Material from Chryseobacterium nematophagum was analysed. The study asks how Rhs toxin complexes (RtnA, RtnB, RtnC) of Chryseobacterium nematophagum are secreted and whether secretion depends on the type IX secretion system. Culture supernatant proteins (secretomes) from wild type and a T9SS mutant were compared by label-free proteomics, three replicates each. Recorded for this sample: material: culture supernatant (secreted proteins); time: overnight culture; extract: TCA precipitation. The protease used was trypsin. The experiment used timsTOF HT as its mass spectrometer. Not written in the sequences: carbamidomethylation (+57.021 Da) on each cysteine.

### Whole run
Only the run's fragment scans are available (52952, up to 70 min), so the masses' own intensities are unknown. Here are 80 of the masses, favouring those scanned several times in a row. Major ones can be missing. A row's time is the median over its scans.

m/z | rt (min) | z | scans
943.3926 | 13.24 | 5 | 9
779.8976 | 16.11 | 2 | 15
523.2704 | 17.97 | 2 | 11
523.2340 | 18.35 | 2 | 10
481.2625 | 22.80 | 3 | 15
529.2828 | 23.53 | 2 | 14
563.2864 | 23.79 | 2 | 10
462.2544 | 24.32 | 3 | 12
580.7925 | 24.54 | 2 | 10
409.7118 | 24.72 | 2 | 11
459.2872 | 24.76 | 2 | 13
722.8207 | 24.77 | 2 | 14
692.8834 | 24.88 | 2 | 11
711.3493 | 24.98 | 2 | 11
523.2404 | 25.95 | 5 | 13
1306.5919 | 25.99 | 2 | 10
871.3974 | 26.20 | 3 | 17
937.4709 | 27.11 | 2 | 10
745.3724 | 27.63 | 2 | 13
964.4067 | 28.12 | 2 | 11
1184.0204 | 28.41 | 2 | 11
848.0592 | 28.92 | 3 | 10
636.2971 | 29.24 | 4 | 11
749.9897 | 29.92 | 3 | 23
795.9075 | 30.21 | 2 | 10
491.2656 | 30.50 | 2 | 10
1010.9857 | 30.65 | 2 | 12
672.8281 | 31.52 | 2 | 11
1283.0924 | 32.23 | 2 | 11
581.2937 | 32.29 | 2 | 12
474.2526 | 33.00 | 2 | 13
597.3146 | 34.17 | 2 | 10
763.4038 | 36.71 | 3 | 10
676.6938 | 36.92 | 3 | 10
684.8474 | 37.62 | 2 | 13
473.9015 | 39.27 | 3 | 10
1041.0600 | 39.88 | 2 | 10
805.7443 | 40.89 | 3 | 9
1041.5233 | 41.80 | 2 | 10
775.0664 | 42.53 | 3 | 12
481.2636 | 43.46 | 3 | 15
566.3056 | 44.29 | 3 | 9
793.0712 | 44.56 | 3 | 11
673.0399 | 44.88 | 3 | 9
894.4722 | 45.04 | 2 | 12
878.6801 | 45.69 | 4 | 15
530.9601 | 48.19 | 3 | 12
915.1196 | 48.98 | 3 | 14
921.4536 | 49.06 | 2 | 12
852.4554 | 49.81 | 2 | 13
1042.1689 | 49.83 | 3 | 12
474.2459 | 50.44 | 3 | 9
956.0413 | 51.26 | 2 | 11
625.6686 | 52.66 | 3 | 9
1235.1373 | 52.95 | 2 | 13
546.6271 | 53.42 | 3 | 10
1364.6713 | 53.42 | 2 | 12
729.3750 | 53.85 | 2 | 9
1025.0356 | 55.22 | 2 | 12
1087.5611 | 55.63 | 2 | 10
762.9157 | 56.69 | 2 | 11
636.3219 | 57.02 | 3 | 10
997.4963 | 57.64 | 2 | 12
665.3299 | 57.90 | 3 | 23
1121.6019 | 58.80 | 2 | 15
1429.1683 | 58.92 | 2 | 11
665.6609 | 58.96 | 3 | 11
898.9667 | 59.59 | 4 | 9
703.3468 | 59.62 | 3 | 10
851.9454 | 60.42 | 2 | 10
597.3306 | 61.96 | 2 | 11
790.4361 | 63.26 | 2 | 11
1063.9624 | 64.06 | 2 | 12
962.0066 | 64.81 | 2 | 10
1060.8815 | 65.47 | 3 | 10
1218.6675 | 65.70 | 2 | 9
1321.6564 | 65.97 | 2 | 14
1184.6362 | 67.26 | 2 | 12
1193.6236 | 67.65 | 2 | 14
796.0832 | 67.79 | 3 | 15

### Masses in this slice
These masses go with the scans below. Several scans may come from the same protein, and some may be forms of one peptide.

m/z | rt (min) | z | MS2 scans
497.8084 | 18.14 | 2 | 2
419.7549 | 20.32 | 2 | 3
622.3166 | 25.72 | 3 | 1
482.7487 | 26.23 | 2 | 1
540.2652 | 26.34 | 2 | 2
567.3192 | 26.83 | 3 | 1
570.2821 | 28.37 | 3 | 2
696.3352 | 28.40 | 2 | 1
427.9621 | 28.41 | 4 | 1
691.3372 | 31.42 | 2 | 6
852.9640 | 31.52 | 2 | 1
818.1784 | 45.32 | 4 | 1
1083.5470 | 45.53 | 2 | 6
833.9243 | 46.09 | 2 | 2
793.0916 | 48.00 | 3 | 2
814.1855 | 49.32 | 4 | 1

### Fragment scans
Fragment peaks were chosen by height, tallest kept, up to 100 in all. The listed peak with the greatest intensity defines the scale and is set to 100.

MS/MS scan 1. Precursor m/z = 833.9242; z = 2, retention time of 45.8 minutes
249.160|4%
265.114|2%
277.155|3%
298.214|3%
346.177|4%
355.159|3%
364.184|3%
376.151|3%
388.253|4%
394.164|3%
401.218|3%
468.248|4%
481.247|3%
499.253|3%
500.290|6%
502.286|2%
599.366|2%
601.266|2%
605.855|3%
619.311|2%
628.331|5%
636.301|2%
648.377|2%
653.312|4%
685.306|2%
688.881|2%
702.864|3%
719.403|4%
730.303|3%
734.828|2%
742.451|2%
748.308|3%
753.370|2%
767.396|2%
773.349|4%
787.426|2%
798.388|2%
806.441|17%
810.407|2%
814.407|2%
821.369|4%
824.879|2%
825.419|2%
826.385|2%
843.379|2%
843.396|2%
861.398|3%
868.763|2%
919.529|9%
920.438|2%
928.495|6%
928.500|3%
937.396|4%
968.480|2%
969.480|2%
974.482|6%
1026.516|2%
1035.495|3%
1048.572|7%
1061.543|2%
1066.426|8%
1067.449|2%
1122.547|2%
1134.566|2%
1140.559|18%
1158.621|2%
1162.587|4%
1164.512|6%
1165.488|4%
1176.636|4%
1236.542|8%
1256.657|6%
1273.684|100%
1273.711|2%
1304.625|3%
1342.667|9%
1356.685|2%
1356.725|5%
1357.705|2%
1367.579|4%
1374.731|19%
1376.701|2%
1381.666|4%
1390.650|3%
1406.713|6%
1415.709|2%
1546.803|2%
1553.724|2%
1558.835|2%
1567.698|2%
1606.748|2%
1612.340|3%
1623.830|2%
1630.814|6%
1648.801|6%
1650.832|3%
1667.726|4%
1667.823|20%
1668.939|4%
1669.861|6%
Identified fragments: 388.253 y3; 648.377 y5; 719.403 y6; 806.441 y7; 919.529 y8; 1048.572 y9; 1176.636 y10; 1273.684 y11; 1374.731 y12; 394.164 b3; 748.308 b6; 861.398 b7; 742.451 y7-CH4SO; 1158.621 y10-H2O; 1256.657 y11-NH3; 628.331 y11-H2O^2+; 1356.725 y12-H2O; 1357.705 y12-NH3; 376.151 b3-H2O; 601.266 b5-H2O; 730.303 b6-H2O; 843.396 b7-H2O; 265.114 a2; 825.419 prec-NH3^2+; 355.159 PQE internal; 468.248 PQEI internal
Candidate peptides:
1. EYTPQEISAM(+15.99)ILQK (prob. 0.99)
From: Chaperone protein DnaK (dnaK, A0A3M7LBM4)
Probable co-eluting peptide: IYSYPEFLYEQSK (2+), giving 277.155 b2; 767.396 y6; 1140.559 y9; 1390.650 y11; 1553.724 y12

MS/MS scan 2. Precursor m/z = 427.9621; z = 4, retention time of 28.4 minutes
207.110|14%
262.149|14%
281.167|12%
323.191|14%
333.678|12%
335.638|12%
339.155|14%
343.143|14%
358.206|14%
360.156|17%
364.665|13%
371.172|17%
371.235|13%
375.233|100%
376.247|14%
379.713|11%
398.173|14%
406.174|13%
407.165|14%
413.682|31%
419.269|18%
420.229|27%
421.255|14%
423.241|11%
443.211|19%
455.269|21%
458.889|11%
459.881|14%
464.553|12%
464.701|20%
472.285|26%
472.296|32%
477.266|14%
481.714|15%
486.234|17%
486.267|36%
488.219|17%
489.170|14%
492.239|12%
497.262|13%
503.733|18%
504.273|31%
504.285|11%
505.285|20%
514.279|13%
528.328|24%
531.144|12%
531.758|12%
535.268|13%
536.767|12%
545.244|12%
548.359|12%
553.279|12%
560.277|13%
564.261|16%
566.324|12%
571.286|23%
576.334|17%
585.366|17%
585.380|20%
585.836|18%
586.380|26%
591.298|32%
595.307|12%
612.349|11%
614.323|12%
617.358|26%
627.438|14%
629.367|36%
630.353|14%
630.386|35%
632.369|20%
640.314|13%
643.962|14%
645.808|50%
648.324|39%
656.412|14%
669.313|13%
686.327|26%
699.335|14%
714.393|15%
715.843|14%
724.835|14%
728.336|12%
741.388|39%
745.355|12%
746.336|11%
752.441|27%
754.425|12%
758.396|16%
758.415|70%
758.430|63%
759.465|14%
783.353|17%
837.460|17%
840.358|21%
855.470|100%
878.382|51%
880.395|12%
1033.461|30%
Identified fragments: 262.149 y2; 375.233 y3; 504.273 y4; 591.298 y5; 648.324 y6; 878.382 y8; 503.733 y9^2+; 645.808 y11^2+; 464.553 y12^3+; 724.835 y13^2+; 358.206 y3-NH3; 486.267 y4-H2O; 745.355 y7-H2O; 746.336 y7-NH3; 715.843 y13-H2O^2+
Candidate peptides:
1. FIGTHFKDDGSEISR (prob. 0.99)
From: Chaperone protein DnaK (dnaK, A0A3M7LBM4)

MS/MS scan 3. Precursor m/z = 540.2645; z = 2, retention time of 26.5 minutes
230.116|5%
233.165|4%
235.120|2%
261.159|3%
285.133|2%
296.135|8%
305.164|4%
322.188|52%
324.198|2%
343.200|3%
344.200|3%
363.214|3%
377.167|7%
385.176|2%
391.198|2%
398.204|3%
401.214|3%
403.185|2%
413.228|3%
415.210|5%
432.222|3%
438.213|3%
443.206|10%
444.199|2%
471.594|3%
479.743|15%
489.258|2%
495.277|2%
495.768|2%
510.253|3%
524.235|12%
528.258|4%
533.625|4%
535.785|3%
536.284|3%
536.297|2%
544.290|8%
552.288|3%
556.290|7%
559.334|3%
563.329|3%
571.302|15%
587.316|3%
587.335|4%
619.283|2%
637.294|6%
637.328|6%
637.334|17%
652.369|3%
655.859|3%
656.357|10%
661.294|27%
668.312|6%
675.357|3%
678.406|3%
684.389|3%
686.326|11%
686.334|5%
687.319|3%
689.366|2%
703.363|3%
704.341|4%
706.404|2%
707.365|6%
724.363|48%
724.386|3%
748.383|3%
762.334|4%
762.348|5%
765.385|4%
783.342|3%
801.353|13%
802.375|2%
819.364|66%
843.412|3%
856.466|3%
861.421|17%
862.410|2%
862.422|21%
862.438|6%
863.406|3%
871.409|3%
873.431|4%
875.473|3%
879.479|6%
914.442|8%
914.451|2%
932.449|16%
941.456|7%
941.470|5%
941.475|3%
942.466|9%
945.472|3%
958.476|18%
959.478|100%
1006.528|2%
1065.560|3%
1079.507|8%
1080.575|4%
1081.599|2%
Identified fragments: 377.167 y3; 524.235 y4; 661.294 y5; 762.348 y6; 819.364 y7; 932.449 y8; 261.159 b2; 556.290 b5; 703.363 b6; 801.353 y7-H2O; 914.442 y8-H2O; 233.165 a2; 675.357 a6; 296.135 GTH internal; 391.198 FKD internal; 413.228 HFK internal; 443.206 GTHF internal; 528.258 HFKD internal
Candidate peptides:
1. FIGTHFKDD (prob. 0.99)
From: Chaperone protein DnaK (dnaK, A0A3M7LBM4)

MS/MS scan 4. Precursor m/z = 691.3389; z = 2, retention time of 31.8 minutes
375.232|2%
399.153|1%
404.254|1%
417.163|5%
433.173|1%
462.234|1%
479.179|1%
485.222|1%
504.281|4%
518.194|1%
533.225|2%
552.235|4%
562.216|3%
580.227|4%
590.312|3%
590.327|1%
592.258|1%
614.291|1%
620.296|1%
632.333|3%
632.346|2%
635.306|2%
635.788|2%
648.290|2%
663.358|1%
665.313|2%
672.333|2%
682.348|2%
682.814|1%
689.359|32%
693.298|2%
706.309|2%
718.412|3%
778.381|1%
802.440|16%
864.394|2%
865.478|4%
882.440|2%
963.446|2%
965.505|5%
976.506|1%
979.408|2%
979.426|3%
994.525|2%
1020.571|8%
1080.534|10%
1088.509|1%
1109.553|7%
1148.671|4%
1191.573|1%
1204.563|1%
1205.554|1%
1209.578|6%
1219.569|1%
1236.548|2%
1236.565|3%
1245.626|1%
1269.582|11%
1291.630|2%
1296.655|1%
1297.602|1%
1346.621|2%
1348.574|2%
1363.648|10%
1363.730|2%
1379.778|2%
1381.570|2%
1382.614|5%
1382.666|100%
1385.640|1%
Identified fragments: 375.232 y3; 504.281 y4; 632.333 y5; 689.359 y6; 802.440 y7; 965.505 y8; 1080.534 y9; 1209.578 y10; 417.163 b4; 580.227 b5; 672.333 y6-NH3; 1191.573 y10-H2O; 399.153 b4-H2O; 562.216 b5-H2O; 552.235 a5; 682.814 prec-NH3^2+; 462.234 YLGQ internal; 479.179 AEDY internal
Candidate peptides:
1. TAEDYLGQEVTR (prob. 0.99)
From: Chaperone protein DnaK (dnaK, A0A3M7LBM4)

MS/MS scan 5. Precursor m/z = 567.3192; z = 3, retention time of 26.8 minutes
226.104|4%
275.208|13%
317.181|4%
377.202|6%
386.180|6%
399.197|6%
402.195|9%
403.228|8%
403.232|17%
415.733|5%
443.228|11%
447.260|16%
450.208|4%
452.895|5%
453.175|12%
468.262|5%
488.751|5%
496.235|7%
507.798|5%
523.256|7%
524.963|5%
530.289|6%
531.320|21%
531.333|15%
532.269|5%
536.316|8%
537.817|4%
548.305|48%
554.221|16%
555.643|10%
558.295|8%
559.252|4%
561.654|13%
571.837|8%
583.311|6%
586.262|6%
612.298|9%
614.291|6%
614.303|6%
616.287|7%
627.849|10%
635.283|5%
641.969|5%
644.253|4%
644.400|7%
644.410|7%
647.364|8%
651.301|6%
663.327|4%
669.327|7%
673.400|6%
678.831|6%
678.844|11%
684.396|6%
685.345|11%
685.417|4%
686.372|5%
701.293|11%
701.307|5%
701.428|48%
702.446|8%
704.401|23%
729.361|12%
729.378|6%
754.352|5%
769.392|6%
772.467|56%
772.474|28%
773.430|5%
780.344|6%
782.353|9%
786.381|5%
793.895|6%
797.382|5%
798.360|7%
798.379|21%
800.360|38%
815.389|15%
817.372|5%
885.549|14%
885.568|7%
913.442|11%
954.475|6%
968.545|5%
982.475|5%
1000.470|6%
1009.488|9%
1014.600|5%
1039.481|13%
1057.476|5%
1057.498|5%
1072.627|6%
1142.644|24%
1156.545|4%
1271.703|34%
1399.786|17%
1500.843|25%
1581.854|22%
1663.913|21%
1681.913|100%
Identified fragments: 403.232 y3; 531.320 y4; 644.410 y5; 701.428 y6; 772.467 y7; 885.549 y8; 1014.600 y9; 507.798 y9^2+; 536.316 y10^2+; 1142.644 y11; 571.837 y11^2+; 1271.703 y12; 1399.786 y13; 1500.843 y14; 558.295 b5; 815.389 b8; 684.396 y6-NH3; 627.849 y12-NH3^2+; 612.298 b6-NH3; 669.327 b7-NH3; 797.382 b8-H2O; 798.360 b8-NH3; 399.197 b8-H2O^2+; 982.475 b10-NH3
Candidate peptides:
1. QATKEAGEIAGLKVER (prob. 0.99)
From: Chaperone protein DnaK (dnaK, A0A3M7LBM4)

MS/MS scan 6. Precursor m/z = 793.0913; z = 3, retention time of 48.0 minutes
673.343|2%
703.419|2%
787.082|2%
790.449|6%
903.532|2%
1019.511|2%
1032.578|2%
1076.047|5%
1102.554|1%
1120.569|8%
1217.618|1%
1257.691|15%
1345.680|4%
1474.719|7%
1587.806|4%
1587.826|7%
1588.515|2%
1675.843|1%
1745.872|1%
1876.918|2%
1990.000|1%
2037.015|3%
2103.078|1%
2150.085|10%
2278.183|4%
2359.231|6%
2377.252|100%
Identified fragments: 703.419 y6; 790.449 y7; 903.532 y8; 1032.578 y9; 1257.691 y11; 2037.015 y17; 2150.085 y18; 2278.183 y19; 1019.511 b8; 1120.569 b9; 1217.618 b10; 1345.680 b11; 673.343 b11^2+; 1474.719 b12; 1587.806 b13; 1745.872 b15; 1876.918 b16; 1990.000 b17; 2103.078 b18; 1102.554 b9-H2O; 787.082 prec-H2O^3+; 2377.252 prec
Candidate peptides:
1. VKIDDREYTPQEISAMILQK (prob. 0.99)
From: Chaperone protein DnaK (dnaK, A0A3M7LBM4)

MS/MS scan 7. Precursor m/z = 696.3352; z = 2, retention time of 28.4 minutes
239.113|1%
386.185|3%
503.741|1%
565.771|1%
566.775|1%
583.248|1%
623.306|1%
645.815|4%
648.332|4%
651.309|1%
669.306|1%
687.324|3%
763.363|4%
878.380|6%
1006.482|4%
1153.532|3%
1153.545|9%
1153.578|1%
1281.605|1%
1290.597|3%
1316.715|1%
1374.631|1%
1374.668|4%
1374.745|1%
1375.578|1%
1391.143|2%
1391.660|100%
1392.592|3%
Compared with scan 2, the neutral mass is about 317.16 Da lighter. Recurring here: that scan's y6, y8, y9^2+ and y11^2+.
Identified fragments: 648.332 y6; 763.363 y7; 878.380 y8; 1006.482 y9; 503.741 y9^2+; 1153.545 y10; 1290.597 y11; 645.815 y11^2+; 239.113 b2; 386.185 b3; 565.771 b10^2+; 687.324 prec-H2O^2+; 1391.660 prec
Candidate peptides:
1. THFKDDGSEISR (prob. 0.99)
From: Chaperone protein DnaK (dnaK, A0A3M7LBM4)

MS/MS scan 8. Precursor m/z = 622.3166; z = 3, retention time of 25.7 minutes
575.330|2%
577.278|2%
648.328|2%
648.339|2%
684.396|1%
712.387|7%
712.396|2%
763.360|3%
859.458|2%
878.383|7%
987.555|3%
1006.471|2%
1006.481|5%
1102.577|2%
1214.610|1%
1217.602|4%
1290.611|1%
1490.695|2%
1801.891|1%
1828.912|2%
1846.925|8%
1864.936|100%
Compared with scan 7, the neutral mass is about 473.27 Da heavier. The peaks in common include scan 7's y6, y7, y8, y9 and y11. Shifted by that mass: scan 7's b2 to 712.387 (b6 here), b3 to 859.458 (b7 here).
Identified fragments: 648.328 y6; 763.360 y7; 878.383 y8; 1006.481 y9; 577.278 y10^2+; 1290.611 y11; 575.330 b5; 712.387 b6; 859.458 b7; 987.555 b8; 1102.577 b9; 1217.602 b10; 1490.695 b13; 684.396 a6; 1864.936 prec
Candidate peptides:
1. RFIGTHFKDDGSEISR (prob. 0.90)
From: Chaperone protein DnaK (dnaK, A0A3M7LBM4)

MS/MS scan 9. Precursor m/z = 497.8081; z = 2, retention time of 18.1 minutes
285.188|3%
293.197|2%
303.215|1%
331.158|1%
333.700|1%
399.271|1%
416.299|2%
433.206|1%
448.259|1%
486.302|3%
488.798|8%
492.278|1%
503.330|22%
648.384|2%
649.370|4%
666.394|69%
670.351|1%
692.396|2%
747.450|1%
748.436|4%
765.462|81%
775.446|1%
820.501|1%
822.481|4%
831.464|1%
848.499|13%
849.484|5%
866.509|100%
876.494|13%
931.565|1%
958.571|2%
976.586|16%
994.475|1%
Identified fragments: 303.215 y2; 416.299 y3; 503.330 y4; 666.394 y5; 333.700 y5^2+; 765.462 y6; 866.509 y7; 492.278 b4; 692.396 b6; 820.501 b7; 399.271 y3-NH3; 486.302 y4-NH3; 648.384 y5-H2O; 649.370 y5-NH3; 747.450 y6-H2O; 748.436 y6-NH3; 848.499 y7-H2O; 849.484 y7-NH3; 488.798 prec-H2O^2+
Candidate peptides:
1. KTVYSIKR (prob. 0.99)
From: Chaperone protein DnaK (dnaK, A0A3M7LBM4)

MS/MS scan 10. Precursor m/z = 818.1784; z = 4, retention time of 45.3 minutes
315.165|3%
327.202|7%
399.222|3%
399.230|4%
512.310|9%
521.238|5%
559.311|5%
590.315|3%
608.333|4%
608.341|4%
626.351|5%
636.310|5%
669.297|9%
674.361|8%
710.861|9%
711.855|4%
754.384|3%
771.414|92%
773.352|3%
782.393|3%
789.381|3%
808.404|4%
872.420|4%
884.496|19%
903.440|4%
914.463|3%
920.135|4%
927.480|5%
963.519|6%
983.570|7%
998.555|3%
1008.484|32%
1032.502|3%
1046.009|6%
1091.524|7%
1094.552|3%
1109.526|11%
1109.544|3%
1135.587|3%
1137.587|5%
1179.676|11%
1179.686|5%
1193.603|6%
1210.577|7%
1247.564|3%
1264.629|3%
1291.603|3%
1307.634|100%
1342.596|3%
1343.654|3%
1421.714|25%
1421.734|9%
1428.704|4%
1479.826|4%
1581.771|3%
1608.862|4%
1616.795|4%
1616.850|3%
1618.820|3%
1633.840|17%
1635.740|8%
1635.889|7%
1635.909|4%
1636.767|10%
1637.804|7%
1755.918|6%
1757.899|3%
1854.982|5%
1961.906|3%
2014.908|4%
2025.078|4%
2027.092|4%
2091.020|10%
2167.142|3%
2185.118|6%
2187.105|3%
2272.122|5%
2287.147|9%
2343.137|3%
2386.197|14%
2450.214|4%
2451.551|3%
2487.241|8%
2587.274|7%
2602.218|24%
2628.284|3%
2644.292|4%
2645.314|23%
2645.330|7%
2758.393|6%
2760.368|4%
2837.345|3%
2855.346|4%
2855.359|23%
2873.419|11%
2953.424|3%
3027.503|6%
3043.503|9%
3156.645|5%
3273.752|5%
Identified fragments: 674.361 y6; 771.414 y7; 983.570 y9; 1179.686 y11; 1479.826 y14; 1608.862 y15; 1755.918 y16; 1854.982 y17; 963.519 y18^2+; 2025.078 y19; 2185.118 y20; 2272.122 y21; 2487.241 y23; 2645.314 y25; 2758.393 y26; 920.135 y26^3+; 2873.419 y27; 3043.503 y29; 3156.645 y30; 512.310 b5; 884.496 b9; 998.555 b10; 2091.020 b20; 1046.009 b20^2+; 1094.552 b21^2+; 2287.147 b22; 2386.197 b23; 1193.603 b23^2+; 754.384 y7-NH3; 2167.142 y20-H2O; 2628.284 y25-NH3; 1428.704 y27-NH3^2+; 315.165 EGK internal; 399.222 IGID internal
Candidate peptides:
1. IIGIDLGTTNSCVAVM(+15.99)EGKDPVVIPNAEGKR (prob. 0.99)
From: Chaperone protein DnaK (dnaK, A0A3M7LBM4)
Probable co-eluting peptide: VNLPTTPEIFQSCK (2+), giving 327.202 b3; 626.351 b6; 782.393 y6; 1008.484 y8; 1109.526 y9; 1210.577 y10; 1307.634 y11

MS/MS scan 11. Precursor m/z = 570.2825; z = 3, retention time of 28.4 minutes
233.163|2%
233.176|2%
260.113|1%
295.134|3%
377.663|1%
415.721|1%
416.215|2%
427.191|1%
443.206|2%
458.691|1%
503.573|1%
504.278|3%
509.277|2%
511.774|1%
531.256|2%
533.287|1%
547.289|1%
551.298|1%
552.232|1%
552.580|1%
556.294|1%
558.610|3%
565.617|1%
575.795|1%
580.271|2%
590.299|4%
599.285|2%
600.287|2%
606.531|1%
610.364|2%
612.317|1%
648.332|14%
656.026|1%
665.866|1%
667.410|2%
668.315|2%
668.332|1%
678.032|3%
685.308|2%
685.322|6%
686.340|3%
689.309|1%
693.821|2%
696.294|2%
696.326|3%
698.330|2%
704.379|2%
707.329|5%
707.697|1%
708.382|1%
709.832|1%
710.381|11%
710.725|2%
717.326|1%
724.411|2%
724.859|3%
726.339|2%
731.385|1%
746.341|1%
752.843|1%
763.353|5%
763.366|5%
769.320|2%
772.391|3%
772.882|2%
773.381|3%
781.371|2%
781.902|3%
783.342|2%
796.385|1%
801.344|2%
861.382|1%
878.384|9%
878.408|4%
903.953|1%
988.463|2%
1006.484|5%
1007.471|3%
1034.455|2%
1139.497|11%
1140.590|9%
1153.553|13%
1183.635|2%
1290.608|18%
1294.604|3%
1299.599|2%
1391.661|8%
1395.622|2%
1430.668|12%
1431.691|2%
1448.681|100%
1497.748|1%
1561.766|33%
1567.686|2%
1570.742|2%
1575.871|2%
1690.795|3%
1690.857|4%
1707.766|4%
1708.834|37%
The same neutral mass as scan 2, in a different charge state and at about the same time. Shared peaks include scan 2's y4, y6 and y8.
Identified fragments: 504.278 y4; 648.332 y6; 763.353 y7; 878.384 y8; 1006.484 y9; 1153.553 y10; 1290.608 y11; 1391.661 y12; 696.326 y12^2+; 1448.681 y13; 1561.766 y14; 781.371 y14^2+; 556.294 b5; 531.256 b9^2+; 746.341 y7-NH3; 988.463 y9-H2O; 772.391 y14-H2O^2+; 772.882 y14-NH3^2+; 1430.668 b13-NH3; 233.163 a2; 1708.834 prec; 443.206 GTHF internal; 773.381 y14-NH3^2+ 13C
Candidate peptides:
1. FIGTHFKDDGSEISR (prob. 0.99)
From: Chaperone protein DnaK (dnaK, A0A3M7LBM4)

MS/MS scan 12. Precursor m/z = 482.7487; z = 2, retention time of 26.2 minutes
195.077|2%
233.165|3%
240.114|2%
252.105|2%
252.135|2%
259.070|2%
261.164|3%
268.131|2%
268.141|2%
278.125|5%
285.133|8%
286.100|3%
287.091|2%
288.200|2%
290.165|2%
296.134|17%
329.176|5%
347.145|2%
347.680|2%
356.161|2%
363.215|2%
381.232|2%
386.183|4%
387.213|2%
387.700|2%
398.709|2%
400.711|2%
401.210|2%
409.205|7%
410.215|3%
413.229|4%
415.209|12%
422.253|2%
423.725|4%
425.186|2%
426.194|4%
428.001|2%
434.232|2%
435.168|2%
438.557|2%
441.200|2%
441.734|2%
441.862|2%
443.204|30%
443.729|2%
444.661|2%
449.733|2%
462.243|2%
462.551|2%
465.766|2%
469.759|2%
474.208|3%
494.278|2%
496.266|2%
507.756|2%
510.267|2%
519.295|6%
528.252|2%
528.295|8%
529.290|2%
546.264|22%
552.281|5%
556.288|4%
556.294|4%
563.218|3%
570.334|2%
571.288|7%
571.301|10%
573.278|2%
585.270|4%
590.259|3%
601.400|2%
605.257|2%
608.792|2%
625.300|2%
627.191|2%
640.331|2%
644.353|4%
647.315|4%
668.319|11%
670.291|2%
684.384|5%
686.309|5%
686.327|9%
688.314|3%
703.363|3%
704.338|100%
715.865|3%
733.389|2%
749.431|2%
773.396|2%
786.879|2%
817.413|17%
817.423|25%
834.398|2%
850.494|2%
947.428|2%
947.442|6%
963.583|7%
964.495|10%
Against scan 3, this peptide measures about 115.03 Da lighter. The peaks in common include that scan's b2, b5 and b6. Moved by the same mass: scan 3's y4 to 409.205 (y3 here), y5 to 546.264 (y4 here), y6 to 647.315 (y5 here), y7 to 704.338 (y6 here), y8 to 817.423 (y7 here).
Identified fragments: 409.205 y3; 546.264 y4; 647.315 y5; 704.338 y6; 817.423 y7; 261.164 b2; 556.288 b5; 703.363 b6; 528.252 y4-H2O; 686.327 y6-H2O; 401.210 b4-H2O; 233.165 a2; 528.295 a5; 964.495 prec; 278.125 GTH-H2O internal; 296.134 GTH internal; 386.183 THF internal; 413.229 HFK internal; 443.204 GTHF internal
Candidate peptides:
1. FIGTHFKD (prob. 0.99)
From: Chaperone protein DnaK (dnaK, A0A3M7LBM4)

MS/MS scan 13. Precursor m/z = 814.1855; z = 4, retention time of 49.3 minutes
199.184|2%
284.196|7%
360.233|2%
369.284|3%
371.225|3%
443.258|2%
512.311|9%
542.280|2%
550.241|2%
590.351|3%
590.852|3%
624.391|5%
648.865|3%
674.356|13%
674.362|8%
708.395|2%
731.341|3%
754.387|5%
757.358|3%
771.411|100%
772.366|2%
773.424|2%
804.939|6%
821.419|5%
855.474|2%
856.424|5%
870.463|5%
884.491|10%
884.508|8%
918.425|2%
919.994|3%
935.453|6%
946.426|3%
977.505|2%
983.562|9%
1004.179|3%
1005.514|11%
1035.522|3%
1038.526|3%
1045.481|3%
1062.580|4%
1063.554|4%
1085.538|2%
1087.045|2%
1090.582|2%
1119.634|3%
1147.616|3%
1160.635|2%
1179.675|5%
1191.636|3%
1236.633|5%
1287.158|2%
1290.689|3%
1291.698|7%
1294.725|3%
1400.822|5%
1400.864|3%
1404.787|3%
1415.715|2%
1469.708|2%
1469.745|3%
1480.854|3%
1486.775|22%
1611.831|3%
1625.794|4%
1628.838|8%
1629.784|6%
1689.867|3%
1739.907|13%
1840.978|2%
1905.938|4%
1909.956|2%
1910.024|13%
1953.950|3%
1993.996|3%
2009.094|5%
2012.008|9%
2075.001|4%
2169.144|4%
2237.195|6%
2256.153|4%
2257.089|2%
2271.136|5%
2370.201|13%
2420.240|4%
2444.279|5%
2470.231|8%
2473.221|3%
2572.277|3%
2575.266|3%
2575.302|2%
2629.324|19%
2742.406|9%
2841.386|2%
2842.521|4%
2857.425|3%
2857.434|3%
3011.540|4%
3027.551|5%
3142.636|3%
Against scan 10, the neutral mass is about 15.97 Da lighter. The peaks in common include that scan's b5, b9, y6, y7, y9 and y11. Moved by the same mass: scan 10's b22 to 2271.136, b23 to 2370.201, y19 to 2009.094, y20 to 2169.144, y21 to 2256.153.
Identified fragments: 360.233 y3; 674.356 y6; 771.411 y7; 884.491 y8; 983.562 y9; 1179.675 y11; 590.351 y11^2+; 1294.725 y12; 804.939 y15^2+; 1739.907 y16; 870.463 y16^2+; 919.994 y17^2+; 1910.024 y18; 2009.094 y19; 2169.144 y20; 2256.153 y21; 2572.277 y24; 2629.324 y25; 2742.406 y26; 2857.425 y27; 3027.551 y29; 284.196 b3; 512.311 b5; 884.508 b9; 1415.715 b14; 2075.001 b20; 2271.136 b22; 2370.201 b23; 1290.689 b25^2+; 754.387 y7-NH3; 1404.787 y13-H2O; 199.184 a2; 590.852 y11^2+ 13C
Candidate peptides:
1. IIGIDLGTTNSCVAVMEGKDPVVIPNAEGKR (prob. 0.99)
From: Chaperone protein DnaK (dnaK, A0A3M7LBM4)
Probable co-eluting peptide: VTLIGYTGKEVEIVNFENGNIK (3+), giving 821.419 y7; 935.453 y8; 1062.580 b10; 1147.616 y10; 2237.195 y20

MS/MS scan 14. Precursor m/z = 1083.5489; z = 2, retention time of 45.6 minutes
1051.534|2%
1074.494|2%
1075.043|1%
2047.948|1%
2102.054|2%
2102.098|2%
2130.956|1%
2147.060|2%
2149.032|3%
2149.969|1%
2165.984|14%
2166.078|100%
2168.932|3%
Identified fragments: 1075.043 prec-NH3^2+; 2166.078 prec
Candidate peptides:
1. IDDREYTPQEISAM(+15.99)ILQK (prob. 0.60)
From: Chaperone protein DnaK (dnaK, A0A3M7LBM4), if the peptide is right

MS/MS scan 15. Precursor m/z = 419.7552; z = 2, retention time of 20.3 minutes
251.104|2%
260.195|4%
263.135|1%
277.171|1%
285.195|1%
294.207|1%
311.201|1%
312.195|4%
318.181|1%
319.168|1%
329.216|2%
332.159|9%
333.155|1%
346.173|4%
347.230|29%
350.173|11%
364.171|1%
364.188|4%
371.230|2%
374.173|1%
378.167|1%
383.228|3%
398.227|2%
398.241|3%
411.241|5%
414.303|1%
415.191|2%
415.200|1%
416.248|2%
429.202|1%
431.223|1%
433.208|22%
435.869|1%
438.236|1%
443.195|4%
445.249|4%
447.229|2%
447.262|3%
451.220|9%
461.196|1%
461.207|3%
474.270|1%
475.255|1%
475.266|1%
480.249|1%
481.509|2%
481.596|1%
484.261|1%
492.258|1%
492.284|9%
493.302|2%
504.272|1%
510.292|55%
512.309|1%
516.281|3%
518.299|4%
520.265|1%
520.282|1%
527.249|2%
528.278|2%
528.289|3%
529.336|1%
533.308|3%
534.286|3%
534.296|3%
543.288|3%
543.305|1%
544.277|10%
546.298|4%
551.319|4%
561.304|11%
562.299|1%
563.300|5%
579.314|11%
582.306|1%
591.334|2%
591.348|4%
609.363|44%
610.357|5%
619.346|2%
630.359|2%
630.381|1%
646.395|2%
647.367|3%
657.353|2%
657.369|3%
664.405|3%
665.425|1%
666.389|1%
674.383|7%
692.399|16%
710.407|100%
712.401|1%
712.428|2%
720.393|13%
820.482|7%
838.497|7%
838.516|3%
Against scan 9, this peptide measures about 156.11 Da lighter. The peaks in common include scan 9's b4 and b6. Moved by the same mass: that scan's y3 to 260.195 (y2 here), y4 to 347.230 (y3 here), y5 to 510.292 (y4 here), y6 to 609.363 (y5 here), y7 to 710.407 (y6 here).
Identified fragments: 260.195 y2; 347.230 y3; 510.292 y4; 609.363 y5; 710.407 y6; 329.216 b3; 492.284 b4; 579.314 b5; 692.399 b6; 591.348 y5-H2O; 312.195 b3-NH3; 474.270 b4-H2O; 475.255 b4-NH3; 561.304 b5-H2O; 674.383 b6-H2O; 551.319 a5; 664.405 a6; 411.241 prec-NH3^2+; 251.104 YS internal; 332.159 VYS-H2O internal; 350.173 VYS internal; 364.188 TVY internal; 451.220 TVYS internal
Candidate peptides:
1. KTVYSIK (prob. 0.99)
From: Chaperone protein DnaK (dnaK, A0A3M7LBM4)

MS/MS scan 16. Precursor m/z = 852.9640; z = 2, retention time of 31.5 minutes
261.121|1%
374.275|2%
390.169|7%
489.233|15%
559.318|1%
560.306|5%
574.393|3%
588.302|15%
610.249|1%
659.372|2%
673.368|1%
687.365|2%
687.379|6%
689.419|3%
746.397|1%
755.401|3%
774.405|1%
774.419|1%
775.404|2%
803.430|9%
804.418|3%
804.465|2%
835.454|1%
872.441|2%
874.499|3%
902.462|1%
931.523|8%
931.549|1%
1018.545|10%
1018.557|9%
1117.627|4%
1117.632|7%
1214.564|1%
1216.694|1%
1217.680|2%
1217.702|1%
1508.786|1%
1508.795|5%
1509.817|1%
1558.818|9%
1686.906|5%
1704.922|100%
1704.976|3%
Identified fragments: 374.275 y3; 574.393 y5; 689.419 y6; 874.499 y8; 931.523 y9; 1018.557 y10; 1117.627 y11; 559.318 y11^2+; 1216.694 y12; 673.368 y13^2+; 1508.795 y14; 803.430 y15^2+; 489.233 b4; 588.302 b5; 687.365 b6; 774.405 b7; 902.462 b9; 1558.818 b15; 746.397 y14-NH3^2+; 1214.564 b12-H2O; 560.306 a5; 1704.922 prec; 390.169 PYE internal; 1217.702 y12 13C
Candidate peptides:
1. VPYEVVSGANDTVKVK (prob. 0.99)
From: Chaperone protein DnaK (dnaK, A0A3M7LBM4)

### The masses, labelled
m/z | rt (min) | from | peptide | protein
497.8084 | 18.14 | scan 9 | KTVYSIKR | dnaK
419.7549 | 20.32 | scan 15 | KTVYSIK | dnaK
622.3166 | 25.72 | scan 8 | RFIGTHFKDDGSEISR | dnaK
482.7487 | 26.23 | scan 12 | FIGTHFKD | dnaK
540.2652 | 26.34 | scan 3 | FIGTHFKDD | dnaK
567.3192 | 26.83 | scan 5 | QATKEAGEIAGLKVER | dnaK
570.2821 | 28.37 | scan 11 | FIGTHFKDDGSEISR | dnaK
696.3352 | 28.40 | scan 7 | THFKDDGSEISR | dnaK
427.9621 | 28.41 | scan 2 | FIGTHFKDDGSEISR | dnaK
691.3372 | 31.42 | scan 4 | TAEDYLGQEVTR | dnaK
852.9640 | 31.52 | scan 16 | VPYEVVSGANDTVKVK | dnaK
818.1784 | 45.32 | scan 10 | IIGIDLGTTNSCVAVM(+15.99)EGKDPVVIPNAEGKR | dnaK
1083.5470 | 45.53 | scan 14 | IDDREYTPQEISAM(+15.99)ILQK (uncertain) | dnaK, if the peptide is right
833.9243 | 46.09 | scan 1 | EYTPQEISAM(+15.99)ILQK | dnaK
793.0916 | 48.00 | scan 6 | VKIDDREYTPQEISAMILQK | dnaK
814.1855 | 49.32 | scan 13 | IIGIDLGTTNSCVAVMEGKDPVVIPNAEGKR | dnaK

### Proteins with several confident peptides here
- Scans 1, 2, 3, 4, 5, 6, 7, 8, 9, 10, 11, 12, 13, 15 and 16: 13 peptides of Chaperone protein DnaK (dnaK, A0A3M7LBM4). These scans cover residues 4-34, 64-120, 124-135 and 150-165 of its 630 residues. Scan 14 may belong here too.